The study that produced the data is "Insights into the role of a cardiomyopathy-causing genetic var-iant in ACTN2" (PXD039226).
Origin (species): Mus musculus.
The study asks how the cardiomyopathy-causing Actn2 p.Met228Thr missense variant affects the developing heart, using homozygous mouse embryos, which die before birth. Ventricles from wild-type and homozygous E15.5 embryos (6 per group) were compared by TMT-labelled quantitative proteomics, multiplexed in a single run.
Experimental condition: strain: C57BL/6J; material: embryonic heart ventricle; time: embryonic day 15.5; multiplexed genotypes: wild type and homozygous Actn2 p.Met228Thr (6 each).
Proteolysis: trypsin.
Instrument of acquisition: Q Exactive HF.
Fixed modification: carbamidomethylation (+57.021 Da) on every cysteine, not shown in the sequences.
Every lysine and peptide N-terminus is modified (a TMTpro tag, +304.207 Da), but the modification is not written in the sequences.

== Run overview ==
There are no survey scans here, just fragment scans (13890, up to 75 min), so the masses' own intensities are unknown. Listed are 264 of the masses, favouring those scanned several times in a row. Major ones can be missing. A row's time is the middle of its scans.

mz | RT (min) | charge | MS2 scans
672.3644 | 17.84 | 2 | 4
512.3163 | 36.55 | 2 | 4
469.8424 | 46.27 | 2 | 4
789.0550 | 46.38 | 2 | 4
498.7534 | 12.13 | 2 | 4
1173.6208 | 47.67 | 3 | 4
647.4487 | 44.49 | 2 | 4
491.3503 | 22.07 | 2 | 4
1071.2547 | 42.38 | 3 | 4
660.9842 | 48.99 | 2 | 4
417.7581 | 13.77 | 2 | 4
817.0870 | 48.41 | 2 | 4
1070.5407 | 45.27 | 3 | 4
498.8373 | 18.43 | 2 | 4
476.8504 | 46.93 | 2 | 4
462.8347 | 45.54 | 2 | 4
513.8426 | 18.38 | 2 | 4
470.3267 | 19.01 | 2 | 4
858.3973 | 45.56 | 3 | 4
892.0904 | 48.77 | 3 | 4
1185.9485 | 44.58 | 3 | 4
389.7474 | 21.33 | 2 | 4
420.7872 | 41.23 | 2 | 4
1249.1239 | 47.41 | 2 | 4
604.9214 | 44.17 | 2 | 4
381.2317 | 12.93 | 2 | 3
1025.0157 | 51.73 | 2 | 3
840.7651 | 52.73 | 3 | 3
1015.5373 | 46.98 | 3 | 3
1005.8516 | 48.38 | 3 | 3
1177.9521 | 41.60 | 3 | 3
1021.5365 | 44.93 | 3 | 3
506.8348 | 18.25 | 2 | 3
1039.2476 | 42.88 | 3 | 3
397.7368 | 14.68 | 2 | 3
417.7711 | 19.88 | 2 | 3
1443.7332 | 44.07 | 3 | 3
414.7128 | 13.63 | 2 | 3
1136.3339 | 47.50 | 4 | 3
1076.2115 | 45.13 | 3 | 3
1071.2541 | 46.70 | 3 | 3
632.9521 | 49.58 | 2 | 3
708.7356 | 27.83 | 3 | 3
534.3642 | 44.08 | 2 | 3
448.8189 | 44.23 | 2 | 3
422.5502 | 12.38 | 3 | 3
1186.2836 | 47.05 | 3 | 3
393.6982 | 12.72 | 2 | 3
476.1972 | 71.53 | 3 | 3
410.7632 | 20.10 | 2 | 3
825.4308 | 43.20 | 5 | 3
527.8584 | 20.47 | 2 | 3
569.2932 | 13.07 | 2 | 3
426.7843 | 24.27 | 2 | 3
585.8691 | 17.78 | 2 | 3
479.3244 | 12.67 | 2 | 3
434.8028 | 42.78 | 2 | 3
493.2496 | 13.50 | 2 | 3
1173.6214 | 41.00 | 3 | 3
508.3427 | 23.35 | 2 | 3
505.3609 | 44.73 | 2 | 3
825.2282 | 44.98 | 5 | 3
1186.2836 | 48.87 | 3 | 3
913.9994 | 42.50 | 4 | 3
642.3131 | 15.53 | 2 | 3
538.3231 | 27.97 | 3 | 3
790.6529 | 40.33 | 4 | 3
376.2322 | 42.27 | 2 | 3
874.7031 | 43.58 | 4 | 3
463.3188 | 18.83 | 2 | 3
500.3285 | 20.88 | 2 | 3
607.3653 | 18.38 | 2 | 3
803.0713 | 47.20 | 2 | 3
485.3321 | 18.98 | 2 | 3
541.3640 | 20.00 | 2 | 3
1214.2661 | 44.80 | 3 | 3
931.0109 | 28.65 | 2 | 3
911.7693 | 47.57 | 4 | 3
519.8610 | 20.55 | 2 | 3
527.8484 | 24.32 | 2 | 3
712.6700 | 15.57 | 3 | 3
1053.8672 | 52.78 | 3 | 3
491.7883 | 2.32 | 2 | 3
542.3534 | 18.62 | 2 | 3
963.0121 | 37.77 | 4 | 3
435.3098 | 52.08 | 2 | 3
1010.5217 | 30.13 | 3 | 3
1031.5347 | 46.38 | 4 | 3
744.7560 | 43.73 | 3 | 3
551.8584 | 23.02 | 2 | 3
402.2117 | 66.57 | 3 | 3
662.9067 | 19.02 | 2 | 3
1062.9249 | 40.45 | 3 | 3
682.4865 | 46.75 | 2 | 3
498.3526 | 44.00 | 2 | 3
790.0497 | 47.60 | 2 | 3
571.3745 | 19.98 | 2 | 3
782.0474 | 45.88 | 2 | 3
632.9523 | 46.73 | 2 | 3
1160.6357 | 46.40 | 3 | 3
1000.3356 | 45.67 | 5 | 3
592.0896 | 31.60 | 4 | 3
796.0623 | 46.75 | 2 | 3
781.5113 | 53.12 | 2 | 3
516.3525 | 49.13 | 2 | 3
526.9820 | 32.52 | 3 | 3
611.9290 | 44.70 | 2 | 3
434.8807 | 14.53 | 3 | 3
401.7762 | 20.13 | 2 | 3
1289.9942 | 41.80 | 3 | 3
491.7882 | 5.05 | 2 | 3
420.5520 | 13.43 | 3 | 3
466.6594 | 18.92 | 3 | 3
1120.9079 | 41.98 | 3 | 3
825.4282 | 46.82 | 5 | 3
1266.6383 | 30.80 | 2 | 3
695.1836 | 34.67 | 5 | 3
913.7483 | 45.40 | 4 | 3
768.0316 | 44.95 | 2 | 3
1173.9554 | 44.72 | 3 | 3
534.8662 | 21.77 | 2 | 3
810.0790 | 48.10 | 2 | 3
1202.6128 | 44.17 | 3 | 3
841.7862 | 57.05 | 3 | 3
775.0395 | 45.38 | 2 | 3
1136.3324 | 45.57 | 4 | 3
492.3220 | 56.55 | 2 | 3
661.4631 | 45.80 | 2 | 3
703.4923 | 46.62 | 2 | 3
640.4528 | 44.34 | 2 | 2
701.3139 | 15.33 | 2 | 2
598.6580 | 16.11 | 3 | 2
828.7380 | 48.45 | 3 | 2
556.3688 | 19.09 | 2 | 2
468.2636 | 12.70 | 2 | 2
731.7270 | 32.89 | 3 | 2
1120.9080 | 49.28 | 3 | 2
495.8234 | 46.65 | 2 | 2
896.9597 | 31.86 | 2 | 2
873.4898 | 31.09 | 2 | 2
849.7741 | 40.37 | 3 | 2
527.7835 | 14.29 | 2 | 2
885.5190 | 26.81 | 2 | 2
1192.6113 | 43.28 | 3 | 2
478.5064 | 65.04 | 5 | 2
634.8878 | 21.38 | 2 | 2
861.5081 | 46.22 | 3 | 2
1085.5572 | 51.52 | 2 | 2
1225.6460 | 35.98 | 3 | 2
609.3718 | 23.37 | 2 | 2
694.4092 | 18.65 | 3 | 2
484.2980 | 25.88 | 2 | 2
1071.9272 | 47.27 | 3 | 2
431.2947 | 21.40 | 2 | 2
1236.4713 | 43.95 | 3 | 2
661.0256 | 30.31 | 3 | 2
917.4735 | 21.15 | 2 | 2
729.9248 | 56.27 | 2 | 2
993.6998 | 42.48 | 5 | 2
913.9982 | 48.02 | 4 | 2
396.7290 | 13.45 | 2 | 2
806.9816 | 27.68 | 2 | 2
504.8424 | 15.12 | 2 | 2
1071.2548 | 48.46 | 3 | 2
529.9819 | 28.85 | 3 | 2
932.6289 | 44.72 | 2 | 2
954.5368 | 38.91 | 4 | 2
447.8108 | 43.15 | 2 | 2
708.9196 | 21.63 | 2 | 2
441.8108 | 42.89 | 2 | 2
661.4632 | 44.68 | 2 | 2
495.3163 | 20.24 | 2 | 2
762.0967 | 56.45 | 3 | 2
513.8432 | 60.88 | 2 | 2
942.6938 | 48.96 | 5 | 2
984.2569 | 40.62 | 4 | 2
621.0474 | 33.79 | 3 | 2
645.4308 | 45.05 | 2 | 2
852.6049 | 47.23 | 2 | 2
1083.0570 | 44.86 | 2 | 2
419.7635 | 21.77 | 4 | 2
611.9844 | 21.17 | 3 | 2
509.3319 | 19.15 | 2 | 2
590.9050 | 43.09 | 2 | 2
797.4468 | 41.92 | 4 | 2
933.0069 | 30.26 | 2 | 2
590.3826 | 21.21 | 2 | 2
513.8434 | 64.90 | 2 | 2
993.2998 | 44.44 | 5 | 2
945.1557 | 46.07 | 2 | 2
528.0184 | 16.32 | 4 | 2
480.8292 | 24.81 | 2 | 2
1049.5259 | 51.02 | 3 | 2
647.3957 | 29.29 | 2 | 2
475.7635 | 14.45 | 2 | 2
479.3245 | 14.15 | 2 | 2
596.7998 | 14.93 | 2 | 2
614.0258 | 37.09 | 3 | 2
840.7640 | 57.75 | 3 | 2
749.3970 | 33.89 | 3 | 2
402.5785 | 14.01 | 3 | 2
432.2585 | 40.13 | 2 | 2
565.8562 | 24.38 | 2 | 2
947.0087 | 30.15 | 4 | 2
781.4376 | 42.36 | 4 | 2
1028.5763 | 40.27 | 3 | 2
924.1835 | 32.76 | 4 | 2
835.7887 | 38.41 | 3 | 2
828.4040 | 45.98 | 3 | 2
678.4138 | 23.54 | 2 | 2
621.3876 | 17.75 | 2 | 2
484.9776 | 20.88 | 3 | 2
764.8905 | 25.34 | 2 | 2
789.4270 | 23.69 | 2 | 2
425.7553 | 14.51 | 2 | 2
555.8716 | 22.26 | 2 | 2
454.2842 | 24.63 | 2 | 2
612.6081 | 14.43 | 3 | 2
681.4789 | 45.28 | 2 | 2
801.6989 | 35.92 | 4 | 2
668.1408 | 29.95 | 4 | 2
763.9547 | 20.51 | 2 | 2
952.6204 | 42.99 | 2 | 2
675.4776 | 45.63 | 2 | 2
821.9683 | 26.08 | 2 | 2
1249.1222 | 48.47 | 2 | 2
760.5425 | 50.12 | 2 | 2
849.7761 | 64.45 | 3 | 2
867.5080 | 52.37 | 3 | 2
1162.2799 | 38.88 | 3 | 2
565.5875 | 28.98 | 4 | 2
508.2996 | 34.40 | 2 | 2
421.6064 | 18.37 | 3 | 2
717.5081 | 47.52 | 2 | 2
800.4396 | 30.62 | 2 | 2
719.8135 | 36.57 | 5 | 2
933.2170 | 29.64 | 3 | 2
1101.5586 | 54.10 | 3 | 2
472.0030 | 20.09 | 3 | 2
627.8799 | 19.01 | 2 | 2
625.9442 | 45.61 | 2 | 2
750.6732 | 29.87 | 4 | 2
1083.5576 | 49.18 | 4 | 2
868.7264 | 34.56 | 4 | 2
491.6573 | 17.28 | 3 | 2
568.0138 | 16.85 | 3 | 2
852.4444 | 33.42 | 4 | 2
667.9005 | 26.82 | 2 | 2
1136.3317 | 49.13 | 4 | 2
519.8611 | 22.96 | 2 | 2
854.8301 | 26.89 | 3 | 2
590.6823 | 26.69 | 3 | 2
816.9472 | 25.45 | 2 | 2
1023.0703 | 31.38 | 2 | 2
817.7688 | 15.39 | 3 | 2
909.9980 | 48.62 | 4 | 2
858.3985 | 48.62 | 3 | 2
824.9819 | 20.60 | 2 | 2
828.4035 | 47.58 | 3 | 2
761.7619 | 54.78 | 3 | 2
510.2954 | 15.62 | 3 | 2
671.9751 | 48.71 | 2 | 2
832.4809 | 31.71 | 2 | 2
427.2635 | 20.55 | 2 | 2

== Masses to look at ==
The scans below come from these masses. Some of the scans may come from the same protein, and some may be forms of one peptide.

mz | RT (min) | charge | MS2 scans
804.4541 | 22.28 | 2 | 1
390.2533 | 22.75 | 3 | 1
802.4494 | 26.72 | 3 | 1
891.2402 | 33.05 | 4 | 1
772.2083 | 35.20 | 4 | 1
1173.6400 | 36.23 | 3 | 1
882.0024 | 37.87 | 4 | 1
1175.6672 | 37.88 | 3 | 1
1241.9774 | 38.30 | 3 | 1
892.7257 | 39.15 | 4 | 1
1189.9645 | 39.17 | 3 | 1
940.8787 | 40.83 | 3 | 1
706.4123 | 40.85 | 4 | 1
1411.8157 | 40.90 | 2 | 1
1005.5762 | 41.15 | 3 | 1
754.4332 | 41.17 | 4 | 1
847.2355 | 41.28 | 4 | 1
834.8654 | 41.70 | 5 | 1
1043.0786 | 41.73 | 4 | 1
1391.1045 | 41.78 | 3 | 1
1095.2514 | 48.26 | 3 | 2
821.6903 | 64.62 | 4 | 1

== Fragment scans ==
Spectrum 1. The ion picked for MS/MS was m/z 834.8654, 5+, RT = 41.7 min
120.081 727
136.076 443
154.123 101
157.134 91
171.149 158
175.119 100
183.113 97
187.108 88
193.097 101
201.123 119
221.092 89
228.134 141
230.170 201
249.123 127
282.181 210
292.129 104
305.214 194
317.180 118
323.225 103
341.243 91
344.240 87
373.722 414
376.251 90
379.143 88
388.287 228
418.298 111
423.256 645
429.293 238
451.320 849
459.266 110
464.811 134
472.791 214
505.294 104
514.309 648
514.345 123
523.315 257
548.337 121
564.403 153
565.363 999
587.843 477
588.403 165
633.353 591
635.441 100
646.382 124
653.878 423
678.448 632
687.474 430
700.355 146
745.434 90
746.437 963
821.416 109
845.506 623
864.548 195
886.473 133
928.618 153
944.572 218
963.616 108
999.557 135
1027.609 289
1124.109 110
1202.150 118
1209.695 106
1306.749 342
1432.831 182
ID: AEQLVVTFVAGYIAGVFCAIVSHPADSVVSVLNK at M+1 0.90
Source protein: Solute carrier family 25 member 3 (Slc25a3, Q8VEM8)
Ion assignments:
120.081 → Imm-F
136.076 → Imm-Y
183.113 → internal-VT-H2O
187.108 → internal-VS
193.097 → internal-GY-CO
201.123 → internal-VT
221.092 → internal-GY
228.134 → internal-LN
249.123 → internal-TF
292.129 → internal-AGY
305.214 → tag ion
376.251 → b1
379.143 → internal-FCA
451.320 → y1
505.294 → b2
548.337 → y2-NH3
565.363 → y2
633.353 → b3
678.448 → y3
746.437 → b4
845.506 → b5
864.548 → y5
944.572 → b6
963.616 → y6
1027.609 → b7-H2O
1124.109 → y18^2+
1202.150 → y20^2+
1432.831 → y11

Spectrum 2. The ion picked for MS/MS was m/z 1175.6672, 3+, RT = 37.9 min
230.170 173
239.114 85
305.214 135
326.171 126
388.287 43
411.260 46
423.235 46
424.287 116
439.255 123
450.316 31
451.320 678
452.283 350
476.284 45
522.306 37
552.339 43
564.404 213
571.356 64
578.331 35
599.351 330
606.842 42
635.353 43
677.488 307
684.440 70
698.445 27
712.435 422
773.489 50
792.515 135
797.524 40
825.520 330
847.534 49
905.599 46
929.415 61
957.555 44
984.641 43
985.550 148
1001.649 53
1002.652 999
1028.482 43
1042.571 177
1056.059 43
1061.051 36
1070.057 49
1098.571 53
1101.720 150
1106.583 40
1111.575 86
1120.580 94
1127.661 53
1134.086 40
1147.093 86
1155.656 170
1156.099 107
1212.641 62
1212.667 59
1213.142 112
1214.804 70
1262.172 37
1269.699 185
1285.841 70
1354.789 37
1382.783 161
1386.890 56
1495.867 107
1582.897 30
ID: FFLLCGLGGIISCGTTHTALVPLDLIK 0.99
Source protein: a variant or close relative of Solute carrier family 25 member 3 (Slc25a3, Q8VEM8)
Ion assignments:
239.114 → internal-TH
305.214 → tag ion
326.171 → internal-PLD
423.235 → internal-HTAL
424.287 → a1
439.255 → internal-PLDL
451.320 → y1
452.283 → b1
552.339 → internal-PLDLI
564.404 → y2
571.356 → a2
599.351 → b2
677.488 → y3
684.440 → a3
712.435 → b3
792.515 → y4
797.524 → a4
825.520 → b4
905.599 → y5
957.555 → a5
984.641 → y6-H2O
985.550 → b5
1002.652 → y6
1042.571 → b6
1061.051 → b17-H2O^2+
1070.057 → b17^2+
1101.720 → y7
1111.575 → b18-H2O^2+
1120.580 → b18^2+
1127.661 → a7
1147.093 → b19-H2O^2+
1155.656 → b7
1156.099 → b19^2+
1212.641 → b20^2+
1212.667 → b8
1213.142 → b20^2+ 13C
1214.804 → y8
1262.172 → b21^2+
1269.699 → b9
1285.841 → y9
1354.789 → a10
1382.783 → b10
1386.890 → y10
1495.867 → b11
1582.897 → b12

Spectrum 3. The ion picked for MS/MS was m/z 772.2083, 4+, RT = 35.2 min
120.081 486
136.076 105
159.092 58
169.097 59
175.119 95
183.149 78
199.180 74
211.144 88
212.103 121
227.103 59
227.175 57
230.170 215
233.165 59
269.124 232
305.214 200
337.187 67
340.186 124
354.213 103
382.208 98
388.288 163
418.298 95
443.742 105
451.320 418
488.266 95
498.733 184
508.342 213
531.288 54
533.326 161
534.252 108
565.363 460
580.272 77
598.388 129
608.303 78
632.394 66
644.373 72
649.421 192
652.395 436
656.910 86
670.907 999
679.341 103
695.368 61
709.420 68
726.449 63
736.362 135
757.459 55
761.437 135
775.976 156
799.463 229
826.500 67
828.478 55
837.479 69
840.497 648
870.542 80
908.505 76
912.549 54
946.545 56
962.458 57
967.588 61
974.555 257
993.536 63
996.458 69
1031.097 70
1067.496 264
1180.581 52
ID: LDVEFKPLEPNGILLFSGGK 0.99
Source protein: Basement membrane-specific heparan sulfate proteoglycan core protein (Hspg2, Q05793)
Ion assignments:
120.081 → Imm-F
183.149 → internal-PL-CO
199.180 → internal-IL-CO
211.144 → internal-PL
212.103 → internal-PN
227.103 → internal-EP
227.175 → internal-IL
269.124 → internal-PNG
305.214 → tag ion
340.186 → internal-PLE
382.208 → internal-PNGI
418.298 → b1
451.320 → y1
508.342 → y2
533.326 → b2
565.363 → y3
608.303 → internal-PLEPNG
632.394 → b3
652.395 → y4
670.907 → b6^2+
709.420 → internal-EFK
761.437 → b4
775.976 → b8^2+
799.463 → y5
840.497 → b9^2+
908.505 → b5
912.549 → y6
974.555 → b12^2+
1031.097 → b13^2+
Probably mixed in: DCVGPEVENACANPAAGTVILLENLR, 4+, precursor 772.39. Ions: y1 175.119, y4 531.288, b2 580.272, y5 644.373, b3 679.341, b4 736.362, y6 757.459, y7 870.542, b6 962.458

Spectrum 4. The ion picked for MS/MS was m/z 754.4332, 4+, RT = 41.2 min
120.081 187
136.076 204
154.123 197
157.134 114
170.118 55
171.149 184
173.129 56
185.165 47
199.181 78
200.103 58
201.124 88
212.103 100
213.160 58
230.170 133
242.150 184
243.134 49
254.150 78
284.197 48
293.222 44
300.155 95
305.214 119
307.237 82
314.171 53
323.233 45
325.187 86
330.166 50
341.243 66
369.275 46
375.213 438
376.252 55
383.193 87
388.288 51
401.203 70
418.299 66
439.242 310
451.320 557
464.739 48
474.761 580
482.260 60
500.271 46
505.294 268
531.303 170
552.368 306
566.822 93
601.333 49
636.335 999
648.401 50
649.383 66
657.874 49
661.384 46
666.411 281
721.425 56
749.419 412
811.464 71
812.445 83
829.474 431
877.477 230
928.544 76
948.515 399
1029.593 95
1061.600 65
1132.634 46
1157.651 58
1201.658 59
ID: AEMLQALASLEAVLLQTVYNTK 0.99
Source protein: Basement membrane-specific heparan sulfate proteoglycan core protein (Hspg2, Q05793)
Ion assignments:
136.076 → Imm-Y
173.129 → internal-SL-CO
185.165 → internal-VL-CO
200.103 → internal-QA
201.124 → internal-SL
213.160 → internal-VL
242.150 → internal-LQ
243.134 → internal-LE
284.197 → internal-AVL
300.155 → internal-EAV
305.214 → tag ion
314.171 → internal-LEA
330.166 → internal-SLE
376.252 → b1
401.203 → internal-ASLE
451.320 → y1
505.294 → b2
552.368 → y2
636.335 → b3
648.401 → y3-H2O
649.383 → y3-NH3
666.411 → y3
721.425 → a4
749.419 → b4
811.464 → y4-H2O
812.445 → y4-NH3
829.474 → y4
877.477 → b5
928.544 → y5
948.515 → b6
1029.593 → y6
1061.600 → b7
1132.634 → b8
1157.651 → y7
1201.658 → b9-H2O

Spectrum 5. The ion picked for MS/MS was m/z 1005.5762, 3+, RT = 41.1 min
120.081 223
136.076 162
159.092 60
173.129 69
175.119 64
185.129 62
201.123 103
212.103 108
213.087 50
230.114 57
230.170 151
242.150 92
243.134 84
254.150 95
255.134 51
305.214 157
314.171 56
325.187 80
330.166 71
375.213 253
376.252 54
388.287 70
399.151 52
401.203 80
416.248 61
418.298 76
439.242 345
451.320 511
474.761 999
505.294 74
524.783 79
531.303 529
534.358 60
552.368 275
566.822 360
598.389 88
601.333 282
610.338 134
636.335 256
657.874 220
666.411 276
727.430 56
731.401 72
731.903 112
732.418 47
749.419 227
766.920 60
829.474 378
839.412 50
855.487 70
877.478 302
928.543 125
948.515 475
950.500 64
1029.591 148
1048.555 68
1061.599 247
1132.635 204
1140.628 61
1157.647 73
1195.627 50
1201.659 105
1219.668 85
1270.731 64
The same neutral mass as scan 4, in a different charge state and at about the same time. Shared peaks include that scan's b8, y1, y2, y3, y4, y5, y6 and y7.
ID: AEMLQALASLEAVLLQTVYNTK 0.99
Source protein: Basement membrane-specific heparan sulfate proteoglycan core protein (Hspg2, Q05793)
Ion assignments:
136.076 → Imm-Y
173.129 → internal-SL-CO
185.129 → internal-AL
201.123 → internal-SL
212.103 → internal-QT-H2O
230.114 → internal-QT
242.150 → internal-LQ
243.134 → internal-LE
305.214 → tag ion
314.171 → internal-LEA
330.166 → internal-SLE
376.252 → b1
401.203 → internal-ASLE
451.320 → y1
505.294 → b2
534.358 → y2-H2O
552.368 → y2
636.335 → b3
666.411 → y3
749.419 → b4
829.474 → y4
877.478 → b5
928.543 → y5
948.515 → b6
1029.591 → y6
1061.599 → b7
1132.635 → b8
1140.628 → y7-NH3
1157.647 → y7
1201.659 → b9-H2O
1219.668 → b9
1270.731 → y8
Probably mixed in: IEGGSSNVFSMFEQTQIQEFK, 3+, precursor 1005.52. Ions: y2 598.389, y3 727.430, y4 855.487, b8 1048.555, b9 1195.627

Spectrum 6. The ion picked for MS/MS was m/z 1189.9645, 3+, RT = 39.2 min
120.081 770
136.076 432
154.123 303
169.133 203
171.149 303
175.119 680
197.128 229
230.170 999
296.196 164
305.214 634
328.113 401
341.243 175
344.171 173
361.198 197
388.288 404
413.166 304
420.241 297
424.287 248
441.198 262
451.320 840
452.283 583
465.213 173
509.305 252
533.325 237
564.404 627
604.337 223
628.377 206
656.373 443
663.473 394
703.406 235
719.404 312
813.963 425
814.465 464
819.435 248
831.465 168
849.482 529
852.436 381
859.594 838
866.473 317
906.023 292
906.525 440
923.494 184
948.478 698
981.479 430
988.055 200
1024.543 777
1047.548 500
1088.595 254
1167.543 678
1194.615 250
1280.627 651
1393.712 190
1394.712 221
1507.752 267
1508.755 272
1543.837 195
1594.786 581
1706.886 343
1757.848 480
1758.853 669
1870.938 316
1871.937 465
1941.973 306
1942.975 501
ID: FGFYEVFKALYSNILGEENTYLWR 0.99
Source protein: Solute carrier family 25 member 3 (Slc25a3, Q8VEM8)
Ion assignments:
120.081 → Imm-F
136.076 → Imm-Y
175.119 → y1
305.214 → tag ion
344.171 → y2-NH3
361.198 → y2
424.287 → a1
452.283 → b1
509.305 → b2
628.377 → a3
656.373 → b3
813.963 → b8^2+
814.465 → b8^2+ 13C
819.435 → b4
849.482 → b9^2+
852.436 → y6
906.023 → b10^2+
906.525 → b10^2+ 13C
948.478 → b5
981.479 → y7
1047.548 → b6
1167.543 → y9
1194.615 → b7
1280.627 → y10
1393.712 → y11
1394.712 → y11 13C
1507.752 → y12
1508.755 → y12 13C
1594.786 → y13
1757.848 → y14
1758.853 → y14 13C
1870.938 → y15
1871.937 → y15 13C
1941.973 → y16
1942.975 → y16 13C

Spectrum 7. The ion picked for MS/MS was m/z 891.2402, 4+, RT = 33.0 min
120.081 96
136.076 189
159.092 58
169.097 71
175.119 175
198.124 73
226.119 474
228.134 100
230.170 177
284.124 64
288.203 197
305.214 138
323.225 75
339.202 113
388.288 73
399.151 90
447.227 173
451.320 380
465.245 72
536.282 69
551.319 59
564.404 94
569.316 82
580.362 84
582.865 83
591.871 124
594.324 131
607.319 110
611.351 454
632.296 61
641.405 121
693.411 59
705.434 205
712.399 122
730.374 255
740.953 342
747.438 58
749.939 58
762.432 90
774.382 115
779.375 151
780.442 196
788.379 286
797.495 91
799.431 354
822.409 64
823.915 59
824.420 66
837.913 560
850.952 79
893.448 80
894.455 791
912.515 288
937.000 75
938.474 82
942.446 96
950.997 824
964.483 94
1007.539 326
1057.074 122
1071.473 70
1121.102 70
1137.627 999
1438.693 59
ID: CAATNAAGTTQSHVLLLVQALPQISTPPEIR 0.99
Source protein: Basement membrane-specific heparan sulfate proteoglycan core protein (Hspg2, Q05793)
Ion assignments:
175.119 → y1
198.124 → internal-PQ-CO
226.119 → internal-PQ
228.134 → internal-VQ
288.203 → y2
305.214 → tag ion
339.202 → internal-LPQ
465.245 → b1
536.282 → b2
569.316 → y10^2+
594.324 → y5-NH3
607.319 → b3
611.351 → y5
712.399 → y6
779.375 → b13-H2O^2+
788.379 → b13^2+
799.431 → y7
822.409 → b5
837.913 → b14^2+
893.448 → b6
894.455 → b15^2+
912.515 → y8
950.997 → b16^2+
964.483 → b7
1007.539 → b17^2+
1057.074 → b18^2+
1121.102 → b19^2+
1137.627 → y10
1438.693 → b12

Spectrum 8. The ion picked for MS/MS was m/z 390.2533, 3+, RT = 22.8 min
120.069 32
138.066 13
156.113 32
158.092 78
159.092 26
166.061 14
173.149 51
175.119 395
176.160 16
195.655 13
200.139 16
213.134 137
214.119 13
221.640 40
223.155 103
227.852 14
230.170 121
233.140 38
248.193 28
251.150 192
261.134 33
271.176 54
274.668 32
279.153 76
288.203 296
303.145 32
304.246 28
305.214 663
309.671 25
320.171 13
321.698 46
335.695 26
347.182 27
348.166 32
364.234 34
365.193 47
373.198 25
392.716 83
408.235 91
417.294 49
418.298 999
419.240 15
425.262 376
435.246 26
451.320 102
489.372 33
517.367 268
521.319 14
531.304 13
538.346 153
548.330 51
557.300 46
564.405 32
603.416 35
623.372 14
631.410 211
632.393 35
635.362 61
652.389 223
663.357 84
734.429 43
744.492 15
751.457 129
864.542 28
ID: LVNLHLR 0.99
Source protein: Ferritin light chain 1 (Ftl1, P29391)
Ion assignments:
158.092 → y1-NH3
175.119 → y1
213.134 → y3^2+
214.119 → internal-VN
223.155 → internal-LH-CO
251.150 → internal-LH
271.176 → y2-NH3
288.203 → y2
305.214 → tag ion
364.234 → internal-LHL
365.193 → internal-NLH
408.235 → y3-NH3
418.298 → b1
425.262 → y3
489.372 → a2
517.367 → b2
521.319 → y4-NH3
538.346 → y4
603.416 → a3
631.410 → b3
635.362 → y5-NH3
652.389 → y5
734.429 → y6-NH3
744.492 → b4
751.457 → y6

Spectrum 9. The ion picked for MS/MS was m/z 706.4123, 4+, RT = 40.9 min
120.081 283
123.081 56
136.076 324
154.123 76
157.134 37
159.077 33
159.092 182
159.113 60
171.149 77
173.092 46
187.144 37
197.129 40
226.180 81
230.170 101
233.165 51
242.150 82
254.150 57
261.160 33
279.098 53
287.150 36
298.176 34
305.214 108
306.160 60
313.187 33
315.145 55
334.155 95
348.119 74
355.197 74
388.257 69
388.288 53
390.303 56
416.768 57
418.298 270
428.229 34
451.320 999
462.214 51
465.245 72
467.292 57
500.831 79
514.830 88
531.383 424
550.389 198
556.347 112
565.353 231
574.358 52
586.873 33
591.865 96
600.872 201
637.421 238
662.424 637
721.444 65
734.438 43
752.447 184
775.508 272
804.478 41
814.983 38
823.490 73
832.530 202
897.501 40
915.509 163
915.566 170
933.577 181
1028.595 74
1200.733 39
ID: IIMIGTLTALQWFIYDSVK at M+2 0.99
Source protein: Solute carrier family 25 member 3 (Slc25a3, Q8VEM8)
Ion assignments:
120.081 → Imm-F
136.076 → Imm-Y
159.077 → internal-GT
159.092 → Imm-W
173.092 → internal-TA
233.165 → internal-FI-CO
242.150 → internal-LQ
261.160 → internal-FI
279.098 → internal-YD
287.150 → internal-QW-CO
305.214 → tag ion
306.160 → internal-WF-CO
313.187 → internal-ALQ
315.145 → internal-QW
334.155 → internal-WF
390.303 → a1
418.298 → b1
428.229 → internal-LQW
451.320 → y1
462.214 → internal-QWF
531.383 → b2
550.389 → y2
637.421 → y3
662.424 → b3
734.438 → y4-H2O
752.447 → y4
775.508 → b4
832.530 → b5
897.501 → y5-H2O
915.509 → y5
915.566 → b6-H2O
933.577 → b6
1028.595 → y6
1200.733 → b9-H2O

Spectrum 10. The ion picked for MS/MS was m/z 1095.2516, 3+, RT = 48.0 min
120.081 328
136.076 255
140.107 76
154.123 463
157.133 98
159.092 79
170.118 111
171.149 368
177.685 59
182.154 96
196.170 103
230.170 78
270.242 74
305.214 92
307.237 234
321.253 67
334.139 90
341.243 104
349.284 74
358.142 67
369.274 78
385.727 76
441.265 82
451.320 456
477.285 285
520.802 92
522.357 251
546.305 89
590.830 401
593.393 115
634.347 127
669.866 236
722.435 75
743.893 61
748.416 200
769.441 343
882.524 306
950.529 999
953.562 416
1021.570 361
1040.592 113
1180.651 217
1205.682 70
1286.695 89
ID: TSLYLASSASAEFFADIALAPMEAAK 0.90
Source protein: Solute carrier family 25 member 3 (Slc25a3, Q8VEM8)
Ion assignments:
120.081 → Imm-F
136.076 → Imm-Y
305.214 → tag ion
334.139 → internal-FAD
358.142 → internal-PME
451.320 → y1
522.357 → y2
593.393 → y3
722.435 → y4
769.441 → b4
882.524 → b5
950.529 → y6
953.562 → b6
1021.570 → y7
1040.592 → b7
1180.651 → b9-H2O
1205.682 → y9

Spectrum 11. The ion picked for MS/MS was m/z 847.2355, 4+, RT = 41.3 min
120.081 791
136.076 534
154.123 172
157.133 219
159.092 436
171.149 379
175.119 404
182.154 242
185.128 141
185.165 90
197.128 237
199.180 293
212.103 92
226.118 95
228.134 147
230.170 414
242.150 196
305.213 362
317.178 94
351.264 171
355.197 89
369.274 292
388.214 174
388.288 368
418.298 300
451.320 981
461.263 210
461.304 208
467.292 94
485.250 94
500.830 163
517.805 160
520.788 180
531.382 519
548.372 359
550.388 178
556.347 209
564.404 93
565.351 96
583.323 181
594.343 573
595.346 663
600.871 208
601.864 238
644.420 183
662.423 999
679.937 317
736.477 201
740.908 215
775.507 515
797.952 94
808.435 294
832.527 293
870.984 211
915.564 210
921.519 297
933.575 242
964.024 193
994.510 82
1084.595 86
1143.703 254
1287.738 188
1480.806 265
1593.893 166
ID: IIMIGTLTALQWFIYDSVKVYFR 0.99
Source protein: Solute carrier family 25 member 3 (Slc25a3, Q8VEM8)
Ion assignments:
120.081 → Imm-F
136.076 → Imm-Y
159.092 → Imm-W
175.119 → y1
305.213 → tag ion
418.298 → b1
485.250 → y3
531.382 → b2
601.864 → y7^2+
662.423 → b3
740.908 → y9^2+
775.507 → b4
832.527 → b5
870.984 → y11^2+
915.564 → b6-H2O
933.575 → b6
964.024 → y12^2+
1084.595 → y14^2+
1480.806 → y9
1593.893 → y10

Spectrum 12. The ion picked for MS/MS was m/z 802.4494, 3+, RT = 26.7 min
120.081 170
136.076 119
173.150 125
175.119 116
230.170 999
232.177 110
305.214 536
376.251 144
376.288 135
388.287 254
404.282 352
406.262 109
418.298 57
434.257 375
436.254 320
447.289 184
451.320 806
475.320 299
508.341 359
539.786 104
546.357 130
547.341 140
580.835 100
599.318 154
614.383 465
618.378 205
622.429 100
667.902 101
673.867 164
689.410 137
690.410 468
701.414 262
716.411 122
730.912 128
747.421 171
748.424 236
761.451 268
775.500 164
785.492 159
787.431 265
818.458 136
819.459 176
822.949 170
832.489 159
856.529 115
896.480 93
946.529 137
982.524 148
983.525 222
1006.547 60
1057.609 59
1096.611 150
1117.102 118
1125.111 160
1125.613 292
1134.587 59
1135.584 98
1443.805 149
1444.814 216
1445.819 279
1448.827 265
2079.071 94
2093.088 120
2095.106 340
ID: MYKEEGLNAFYK 0.99
Source protein: Solute carrier family 25 member 3 (Slc25a3, Q8VEM8)
Ion assignments:
120.081 → Imm-F
136.076 → Imm-Y
305.214 → tag ion
436.254 → b1
451.320 → y1
580.835 → b4^2+
599.318 → b2
614.383 → y2
673.867 → b6^2+
761.451 → y3
787.431 → b8^2+
822.949 → b9^2+
832.489 → y4
896.480 → b10^2+
946.529 → y5

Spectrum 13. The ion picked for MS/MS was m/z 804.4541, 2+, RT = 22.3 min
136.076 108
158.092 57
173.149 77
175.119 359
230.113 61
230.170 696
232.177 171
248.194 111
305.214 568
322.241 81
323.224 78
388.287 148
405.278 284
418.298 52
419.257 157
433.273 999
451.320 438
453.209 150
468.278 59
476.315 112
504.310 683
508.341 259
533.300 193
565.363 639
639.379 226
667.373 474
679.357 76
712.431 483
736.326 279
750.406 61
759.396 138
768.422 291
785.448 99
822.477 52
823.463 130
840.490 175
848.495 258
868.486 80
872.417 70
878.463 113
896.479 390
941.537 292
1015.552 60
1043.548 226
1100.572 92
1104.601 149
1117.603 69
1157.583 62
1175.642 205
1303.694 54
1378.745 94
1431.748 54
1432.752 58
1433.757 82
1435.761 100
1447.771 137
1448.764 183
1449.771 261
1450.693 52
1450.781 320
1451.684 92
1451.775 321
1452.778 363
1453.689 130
ID: QAYTQFGGK 0.99
Source protein: Proteasome subunit alpha type-4 (Psma4, Q9R1P0)
Ion assignments:
136.076 → Imm-Y
230.113 → internal-TQ
305.214 → tag ion
405.278 → a1
433.273 → b1
451.320 → y1
476.315 → a2
504.310 → b2
508.341 → y2
565.363 → y3
639.379 → a3
667.373 → b3
712.431 → y4
750.406 → b4-H2O
768.422 → b4
823.463 → y5-NH3
840.490 → y5
868.486 → a5
878.463 → b5-H2O
896.479 → b5
941.537 → y6
1015.552 → a6
1043.548 → b6
1100.572 → b7
1104.601 → y7
1157.583 → b8
1175.642 → y8

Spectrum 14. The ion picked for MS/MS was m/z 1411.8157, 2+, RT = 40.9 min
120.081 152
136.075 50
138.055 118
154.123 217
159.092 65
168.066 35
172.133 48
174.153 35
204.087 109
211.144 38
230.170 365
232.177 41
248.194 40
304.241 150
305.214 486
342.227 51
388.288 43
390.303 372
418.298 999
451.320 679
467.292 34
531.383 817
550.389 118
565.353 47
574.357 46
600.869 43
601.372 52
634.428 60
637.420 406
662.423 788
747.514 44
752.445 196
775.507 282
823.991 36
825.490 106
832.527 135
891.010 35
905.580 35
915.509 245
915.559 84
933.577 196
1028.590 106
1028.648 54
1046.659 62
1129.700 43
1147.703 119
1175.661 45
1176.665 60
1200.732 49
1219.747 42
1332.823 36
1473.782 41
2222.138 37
ID: IIMIGTLTALQWFIYDSVK at M+2 0.98
Source protein: Solute carrier family 25 member 3 (Slc25a3, Q8VEM8)
Ion assignments:
120.081 → Imm-F
136.075 → Imm-Y
159.092 → Imm-W
305.214 → tag ion
390.303 → a1
418.298 → b1
451.320 → y1
531.383 → b2
550.389 → y2
634.428 → a3
637.420 → y3
662.423 → b3
747.514 → a4
752.445 → y4
775.507 → b4
832.527 → b5
905.580 → a6
915.509 → y5
915.559 → b6-H2O
933.577 → b6
1028.590 → y6
1028.648 → b7-H2O
1046.659 → b7
1129.700 → b8-H2O
1147.703 → b8
1175.661 → y7
1176.665 → y7 13C
1200.732 → b9-H2O

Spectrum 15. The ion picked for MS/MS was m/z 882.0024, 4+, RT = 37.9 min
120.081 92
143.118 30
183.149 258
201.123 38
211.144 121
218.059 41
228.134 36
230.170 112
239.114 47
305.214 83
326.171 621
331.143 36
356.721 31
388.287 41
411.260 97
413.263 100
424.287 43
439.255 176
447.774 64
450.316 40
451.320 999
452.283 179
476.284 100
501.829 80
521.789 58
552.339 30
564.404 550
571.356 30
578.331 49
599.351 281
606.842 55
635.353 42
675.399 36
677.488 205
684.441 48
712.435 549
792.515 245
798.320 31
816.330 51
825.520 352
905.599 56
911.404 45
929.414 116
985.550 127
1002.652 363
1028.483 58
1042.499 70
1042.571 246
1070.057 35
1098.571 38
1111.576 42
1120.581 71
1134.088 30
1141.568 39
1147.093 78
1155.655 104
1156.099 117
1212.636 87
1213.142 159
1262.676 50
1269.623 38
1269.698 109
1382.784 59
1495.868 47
The same neutral mass as scan 2, in a different charge state and at about the same time. Recurring here: that scan's b19^2+, b20^2+, y1, y2, y3, y4, y5 and y6.
ID: FFLLCGLGGIISCGTTHTALVPLDLIK 0.99
Source protein: a variant or close relative of Solute carrier family 25 member 3 (Slc25a3, Q8VEM8)
Ion assignments:
120.081 → Imm-F
183.149 → internal-PL-CO
201.123 → internal-IS
211.144 → internal-PL
218.059 → internal-CG
228.134 → internal-GLG
239.114 → internal-TH
305.214 → tag ion
326.171 → internal-PLD
331.143 → internal-LCG
424.287 → a1
439.255 → internal-PLDL
451.320 → y1
452.283 → b1
501.829 → y6^2+
552.339 → internal-PLDLI
564.404 → y2
571.356 → a2
599.351 → b2
677.488 → y3
684.441 → a3
712.435 → b3
792.515 → y4
825.520 → b4
905.599 → y5
985.550 → b5
1002.652 → y6
1042.571 → b6
1070.057 → b17^2+
1111.576 → b18-H2O^2+
1120.581 → b18^2+
1147.093 → b19-H2O^2+
1155.655 → b7
1156.099 → b19^2+
1212.636 → b20^2+
1213.142 → b20^2+ 13C
1269.698 → b9
1382.784 → b10
1495.868 → b11

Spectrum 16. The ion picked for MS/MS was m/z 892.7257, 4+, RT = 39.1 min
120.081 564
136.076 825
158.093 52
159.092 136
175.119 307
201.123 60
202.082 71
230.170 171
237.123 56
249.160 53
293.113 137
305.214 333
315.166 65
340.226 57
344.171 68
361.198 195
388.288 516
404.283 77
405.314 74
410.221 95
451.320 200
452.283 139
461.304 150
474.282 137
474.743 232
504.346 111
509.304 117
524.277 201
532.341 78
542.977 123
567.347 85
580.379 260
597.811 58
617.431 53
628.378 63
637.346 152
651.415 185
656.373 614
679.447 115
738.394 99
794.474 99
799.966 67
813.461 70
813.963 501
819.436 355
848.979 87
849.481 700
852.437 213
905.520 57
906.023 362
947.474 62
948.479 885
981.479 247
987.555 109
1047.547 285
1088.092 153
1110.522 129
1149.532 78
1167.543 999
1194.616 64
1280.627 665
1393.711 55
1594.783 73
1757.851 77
Same neutral mass as scan 6, in a different charge state and at about the same time. Shared peaks include that scan's y2, y6, y7, y9, y10, y11, y13 and y14.
ID: FGFYEVFKALYSNILGEENTYLWR 0.99
Source protein: Solute carrier family 25 member 3 (Slc25a3, Q8VEM8)
Ion assignments:
120.081 → Imm-F
136.076 → Imm-Y
158.093 → y1-NH3
159.092 → Imm-W
175.119 → y1
202.082 → internal-SN
293.113 → internal-YE
305.214 → tag ion
315.166 → internal-SNI
344.171 → y2-NH3
361.198 → y2
452.283 → b1
474.282 → y3
504.346 → internal-KA
509.304 → b2
580.379 → internal-FK
617.431 → internal-KAL
628.378 → a3
637.346 → y4
651.415 → internal-FKA
656.373 → b3
679.447 → internal-VFK
738.394 → y5
813.963 → b8^2+
819.436 → b4
849.481 → b9^2+
852.437 → y6
906.023 → b10^2+
948.479 → b5
981.479 → y7
987.555 → b11^2+
1047.547 → b6
1088.092 → b13^2+
1110.522 → y8
1149.532 → y9-H2O
1167.543 → y9
1194.616 → b7
1280.627 → y10
1393.711 → y11
1594.783 → y13
1757.851 → y14

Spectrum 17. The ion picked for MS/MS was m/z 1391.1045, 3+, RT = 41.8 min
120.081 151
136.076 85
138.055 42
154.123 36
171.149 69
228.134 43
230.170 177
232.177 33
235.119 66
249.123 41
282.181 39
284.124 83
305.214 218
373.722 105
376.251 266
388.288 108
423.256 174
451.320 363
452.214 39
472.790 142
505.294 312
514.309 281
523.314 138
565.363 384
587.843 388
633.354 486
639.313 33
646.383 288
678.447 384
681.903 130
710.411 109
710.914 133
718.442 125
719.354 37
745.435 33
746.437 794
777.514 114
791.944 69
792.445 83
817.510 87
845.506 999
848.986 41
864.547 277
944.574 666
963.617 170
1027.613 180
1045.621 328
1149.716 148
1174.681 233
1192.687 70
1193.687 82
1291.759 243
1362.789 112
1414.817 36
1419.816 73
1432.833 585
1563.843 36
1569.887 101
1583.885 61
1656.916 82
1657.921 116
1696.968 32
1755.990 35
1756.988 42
ID: AEQLVVTFVAGYIAGVFCAIVSHPADSVVSVLNK at M+2 0.99
Source protein: Solute carrier family 25 member 3 (Slc25a3, Q8VEM8)
Ion assignments:
120.081 → Imm-F
136.076 → Imm-Y
228.134 → internal-LN
235.119 → internal-HP
249.123 → internal-TF
284.124 → internal-PAD
305.214 → tag ion
376.251 → b1
451.320 → y1
505.294 → b2
565.363 → y2
633.354 → b3
678.447 → y3
718.442 → a4
746.437 → b4
777.514 → y4
817.510 → a5
845.506 → b5
864.547 → y5
944.574 → b6
963.617 → y6
1027.613 → b7-H2O
1045.621 → b7
1149.716 → y8
1174.681 → b8-H2O
1192.687 → b8
1193.687 → b8 13C
1291.759 → b9
1362.789 → b10
1414.817 → y11-H2O
1419.816 → b11
1432.833 → y11
1569.887 → y12
1656.916 → y13
1657.921 → y13 13C
1755.990 → y14
1756.988 → y14 13C

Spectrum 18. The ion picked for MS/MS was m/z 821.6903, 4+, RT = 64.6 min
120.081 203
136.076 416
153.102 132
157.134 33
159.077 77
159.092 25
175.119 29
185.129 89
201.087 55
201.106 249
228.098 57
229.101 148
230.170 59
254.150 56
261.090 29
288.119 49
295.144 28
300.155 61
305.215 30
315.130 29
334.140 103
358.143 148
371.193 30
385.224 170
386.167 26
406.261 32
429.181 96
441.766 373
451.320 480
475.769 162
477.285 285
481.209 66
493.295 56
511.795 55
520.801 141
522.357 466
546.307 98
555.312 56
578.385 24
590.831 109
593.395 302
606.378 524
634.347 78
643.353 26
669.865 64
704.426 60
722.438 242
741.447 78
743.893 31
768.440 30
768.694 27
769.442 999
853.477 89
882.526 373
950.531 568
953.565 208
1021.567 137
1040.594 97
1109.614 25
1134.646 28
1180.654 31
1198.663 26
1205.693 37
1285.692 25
Same neutral mass as scan 10, in a different charge state, but 17 min later. The peaks in common include scan 10's b7, y1, y2, y3, y4, y6, y7 and y9.
ID: TSLYLASSASAEFFADIALAPMEAAK 0.99
Source protein: Solute carrier family 25 member 3 (Slc25a3, Q8VEM8)
Ion assignments:
120.081 → Imm-F
136.076 → Imm-Y
157.134 → internal-LA-CO
159.077 → internal-AS
185.129 → internal-LA
201.087 → internal-AE
201.106 → internal-PM-CO
229.101 → internal-PM
261.090 → internal-ME
288.119 → internal-SAE
295.144 → internal-FF
300.155 → internal-ADI
305.215 → tag ion
334.140 → internal-FAD
358.143 → internal-PME
371.193 → internal-ADIA
406.261 → b1
429.181 → internal-APME
451.320 → y1
475.769 → y6^2+
481.209 → internal-FFAD
493.295 → b2
522.357 → y2
578.385 → a3
593.395 → y3
606.378 → b3
704.426 → y4-H2O
722.438 → y4
741.447 → a4
769.442 → b4
853.477 → y5
882.526 → b5
950.531 → y6
953.565 → b6
1021.567 → y7
1040.594 → b7
1109.614 → b8-H2O
1134.646 → y8
1180.654 → b9-H2O
1198.663 → b9
1205.693 → y9
1285.692 → b10

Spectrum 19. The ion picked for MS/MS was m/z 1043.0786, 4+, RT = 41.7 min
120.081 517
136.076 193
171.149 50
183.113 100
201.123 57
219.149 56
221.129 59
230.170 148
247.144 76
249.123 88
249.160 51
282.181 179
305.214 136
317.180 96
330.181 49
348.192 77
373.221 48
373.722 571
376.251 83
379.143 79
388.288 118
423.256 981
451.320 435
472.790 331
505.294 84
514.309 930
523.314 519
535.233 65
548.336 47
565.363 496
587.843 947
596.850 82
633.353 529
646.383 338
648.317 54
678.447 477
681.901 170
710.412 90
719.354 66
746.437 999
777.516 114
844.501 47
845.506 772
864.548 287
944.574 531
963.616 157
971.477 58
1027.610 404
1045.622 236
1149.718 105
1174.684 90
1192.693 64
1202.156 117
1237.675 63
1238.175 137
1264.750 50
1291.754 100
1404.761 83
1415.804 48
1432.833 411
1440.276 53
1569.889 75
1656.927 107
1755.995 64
ID: AEQLVVTFVAGYIAGVFCAIVSHPADSVVSVLNK 0.99
Source protein: Solute carrier family 25 member 3 (Slc25a3, Q8VEM8)
Ion assignments:
120.081 → Imm-F
136.076 → Imm-Y
183.113 → internal-VT-H2O
201.123 → internal-VT
219.149 → internal-FV-CO
221.129 → internal-TF-CO
247.144 → internal-FV
249.123 → internal-TF
305.214 → tag ion
330.181 → internal-VTF-H2O
348.192 → internal-VTF
376.251 → b1
379.143 → internal-FCA
451.320 → y1
505.294 → b2
548.336 → y2-NH3
565.363 → y2
633.353 → b3
678.447 → y3
746.437 → b4
777.516 → y4
845.506 → b5
864.548 → y5
944.574 → b6
963.616 → y6
1027.610 → b7-H2O
1045.622 → b7
1149.718 → y8
1174.684 → b8-H2O
1192.693 → b8
1202.156 → y20^2+
1237.675 → y21^2+
1238.175 → y21^2+ 13C
1264.750 → y9
1291.754 → b9
1415.804 → y11-NH3
1432.833 → y11
1569.889 → y12
1656.927 → y13
1755.995 → y14

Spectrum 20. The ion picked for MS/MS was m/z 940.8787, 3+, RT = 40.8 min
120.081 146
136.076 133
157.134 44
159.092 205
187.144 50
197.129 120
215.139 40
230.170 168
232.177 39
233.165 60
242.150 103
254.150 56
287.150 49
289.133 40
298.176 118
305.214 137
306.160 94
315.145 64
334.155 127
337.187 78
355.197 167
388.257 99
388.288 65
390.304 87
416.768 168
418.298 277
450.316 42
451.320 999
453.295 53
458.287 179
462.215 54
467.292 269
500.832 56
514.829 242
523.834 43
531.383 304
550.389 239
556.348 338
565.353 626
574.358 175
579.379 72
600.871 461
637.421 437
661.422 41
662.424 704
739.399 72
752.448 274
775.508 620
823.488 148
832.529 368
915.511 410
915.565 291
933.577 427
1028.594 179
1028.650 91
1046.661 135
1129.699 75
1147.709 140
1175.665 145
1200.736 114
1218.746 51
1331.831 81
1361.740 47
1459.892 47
Relative to scan 11, this peptide measures about 565.30 Da lighter. Shared peaks include scan 11's b1, b2, b3, b4, b5 and b6. Moved by the same mass: scan 11's y9 to 915.511 (y5 here), y10 to 1028.594 (y6 here).
ID: IIMIGTLTALQWFIYDSVK 0.99
Source protein: Solute carrier family 25 member 3 (Slc25a3, Q8VEM8)
Ion assignments:
120.081 → Imm-F
136.076 → Imm-Y
159.092 → Imm-W
187.144 → internal-TL-CO
197.129 → internal-TL-H2O
215.139 → internal-TL
242.150 → internal-LQ
287.150 → internal-QW-CO
305.214 → tag ion
306.160 → internal-WF-CO
315.145 → internal-QW
334.155 → internal-WF
390.304 → a1
418.298 → b1
451.320 → y1
462.215 → internal-QWF
531.383 → b2
550.389 → y2
637.421 → y3
662.424 → b3
752.448 → y4
775.508 → b4
832.529 → b5
915.511 → y5
915.565 → b6-H2O
933.577 → b6
1028.594 → y6
1028.650 → b7-H2O
1046.661 → b7
1129.699 → b8-H2O
1147.709 → b8
1175.665 → y7
1200.736 → b9-H2O
1218.746 → b9
1331.831 → b10
1361.740 → y8
1459.892 → b11

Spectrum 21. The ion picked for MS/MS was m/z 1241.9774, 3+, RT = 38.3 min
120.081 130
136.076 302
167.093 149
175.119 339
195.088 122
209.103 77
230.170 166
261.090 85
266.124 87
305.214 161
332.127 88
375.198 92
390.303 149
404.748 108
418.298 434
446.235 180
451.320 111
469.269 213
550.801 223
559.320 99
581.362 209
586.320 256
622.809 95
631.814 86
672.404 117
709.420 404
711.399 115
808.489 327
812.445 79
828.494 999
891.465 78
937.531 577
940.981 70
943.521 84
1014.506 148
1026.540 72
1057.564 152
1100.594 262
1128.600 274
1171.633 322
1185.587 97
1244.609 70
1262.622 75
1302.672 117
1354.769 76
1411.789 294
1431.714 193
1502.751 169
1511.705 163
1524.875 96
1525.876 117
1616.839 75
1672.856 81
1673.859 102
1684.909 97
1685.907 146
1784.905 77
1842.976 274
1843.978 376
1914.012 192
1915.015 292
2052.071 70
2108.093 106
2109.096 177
ID: LYQVEYAMEAIGHAGTCLGILANDGVLLAAER at M+1 0.99
Source protein: Proteasome subunit alpha type-4 (Psma4, Q9R1P0)
Ion assignments:
136.076 → Imm-Y
167.093 → internal-GH-CO
175.119 → y1
195.088 → internal-GH
209.103 → internal-HA
261.090 → internal-ME
266.124 → internal-GHA
305.214 → tag ion
332.127 → internal-AME
375.198 → y3
390.303 → a1
418.298 → b1
446.235 → y4
559.320 → y5
581.362 → b2
672.404 → y6
709.420 → b3
808.489 → b4
828.494 → y8
937.531 → b5
940.981 → b14^2+
943.521 → y9
1057.564 → y10
1100.594 → b6
1128.600 → y11
1171.633 → b7
1302.672 → b8
1354.769 → y13
1411.789 → y14
1431.714 → b9
1502.751 → b10
1524.875 → y15
1525.876 → y15 13C
1672.856 → b12
1673.859 → b12 13C
1684.909 → y16
1685.907 → y16 13C
1842.976 → y18
1843.978 → y18 13C
1914.012 → y19
1915.015 → y19 13C
2108.093 → y21
2109.096 → y21 13C

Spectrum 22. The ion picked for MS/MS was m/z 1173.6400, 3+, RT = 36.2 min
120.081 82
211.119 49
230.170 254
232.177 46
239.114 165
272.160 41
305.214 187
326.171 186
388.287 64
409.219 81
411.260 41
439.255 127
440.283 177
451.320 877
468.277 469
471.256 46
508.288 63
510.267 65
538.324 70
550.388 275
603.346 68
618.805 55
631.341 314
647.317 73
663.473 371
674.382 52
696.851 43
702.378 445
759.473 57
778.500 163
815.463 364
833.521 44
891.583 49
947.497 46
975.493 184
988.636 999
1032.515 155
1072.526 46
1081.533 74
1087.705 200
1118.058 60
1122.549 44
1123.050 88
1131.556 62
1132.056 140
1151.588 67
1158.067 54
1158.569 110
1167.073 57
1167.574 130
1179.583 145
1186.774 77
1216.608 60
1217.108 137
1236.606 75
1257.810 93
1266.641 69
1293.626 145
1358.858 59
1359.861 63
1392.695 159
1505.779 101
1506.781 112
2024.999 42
ID: YYALCGFGGVLSCGLTHTAVVPLDLVK 0.99
Source protein: Solute carrier family 25 member 3 (Slc25a3, Q8VEM8)
Ion assignments:
120.081 → Imm-F
211.119 → internal-TH-CO
239.114 → internal-TH
272.160 → internal-GLT
305.214 → tag ion
326.171 → internal-PLD
409.219 → internal-GLTH
439.255 → internal-PLDL
440.283 → a1
451.320 → y1
468.277 → b1
538.324 → internal-PLDLV
550.388 → y2
603.346 → a2
631.341 → b2
663.473 → y3
674.382 → a3
702.378 → b3
778.500 → y4
815.463 → b4
891.583 → y5
947.497 → a5
975.493 → b5
988.636 → y6
1032.515 → b6
1087.705 → y7
1122.549 → b18-H2O^2+
1123.050 → b18-H2O^2+ 13C
1131.556 → b18^2+
1132.056 → b18^2+ 13C
1151.588 → a7
1158.067 → b19-H2O^2+
1158.569 → b19-H2O^2+ 13C
1167.073 → b19^2+
1167.574 → b19^2+ 13C
1179.583 → b7
1186.774 → y8
1216.608 → b20^2+
1217.108 → b20^2+ 13C
1236.606 → b8
1257.810 → y9
1293.626 → b9
1358.858 → y10
1359.861 → y10 13C
1392.695 → b10
1505.779 → b11
1506.781 → b11 13C

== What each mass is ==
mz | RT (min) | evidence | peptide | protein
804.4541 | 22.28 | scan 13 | QAYTQFGGK | Psma4
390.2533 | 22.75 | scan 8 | LVNLHLR | Ftl1
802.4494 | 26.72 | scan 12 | MYKEEGLNAFYK | Slc25a3
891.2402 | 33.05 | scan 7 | CAATNAAGTTQSHVLLLVQALPQISTPPEIR | Hspg2
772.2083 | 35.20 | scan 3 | LDVEFKPLEPNGILLFSGGK | Hspg2
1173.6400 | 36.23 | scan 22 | YYALCGFGGVLSCGLTHTAVVPLDLVK | Slc25a3
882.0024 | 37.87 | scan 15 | FFLLCGLGGIISCGTTHTALVPLDLIK | a variant or close relative of Slc25a3
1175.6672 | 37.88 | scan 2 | FFLLCGLGGIISCGTTHTALVPLDLIK | a variant or close relative of Slc25a3
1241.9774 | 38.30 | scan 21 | LYQVEYAMEAIGHAGTCLGILANDGVLLAAER at M+1 | Psma4
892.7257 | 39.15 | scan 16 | FGFYEVFKALYSNILGEENTYLWR | Slc25a3
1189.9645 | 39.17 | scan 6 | FGFYEVFKALYSNILGEENTYLWR | Slc25a3
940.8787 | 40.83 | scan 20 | IIMIGTLTALQWFIYDSVK | Slc25a3
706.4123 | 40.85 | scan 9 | IIMIGTLTALQWFIYDSVK at M+2 | Slc25a3
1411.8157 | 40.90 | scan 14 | IIMIGTLTALQWFIYDSVK at M+2 | Slc25a3
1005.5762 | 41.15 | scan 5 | AEMLQALASLEAVLLQTVYNTK | Hspg2
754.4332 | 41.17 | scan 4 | AEMLQALASLEAVLLQTVYNTK | Hspg2
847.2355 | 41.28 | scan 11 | IIMIGTLTALQWFIYDSVKVYFR | Slc25a3
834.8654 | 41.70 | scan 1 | AEQLVVTFVAGYIAGVFCAIVSHPADSVVSVLNK at M+1 | Slc25a3
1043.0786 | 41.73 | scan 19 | AEQLVVTFVAGYIAGVFCAIVSHPADSVVSVLNK | Slc25a3
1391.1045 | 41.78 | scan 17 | AEQLVVTFVAGYIAGVFCAIVSHPADSVVSVLNK at M+2 | Slc25a3
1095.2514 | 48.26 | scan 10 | TSLYLASSASAEFFADIALAPMEAAK | Slc25a3
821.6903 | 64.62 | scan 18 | TSLYLASSASAEFFADIALAPMEAAK | Slc25a3

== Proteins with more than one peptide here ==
- Scans 1, 2, 6, 9, 10, 11, 12, 14, 15, 16, 17, 18, 19, 20 and 22: 8 peptides of Solute carrier family 25 member 3 (Slc25a3, Q8VEM8) or of its close relatives.
- Scans 3, 4, 5 and 7: 3 peptides of Basement membrane-specific heparan sulfate proteoglycan core protein (Hspg2, Q05793). These scans cover residues 680-701, 2876-2906 and 3270-3289 of its 3707 residues.
- Scans 13 and 21: 2 peptides of Proteasome subunit alpha type-4 (Psma4, Q9R1P0). These scans cover residues 18-49 and 119-127 of its 261 residues.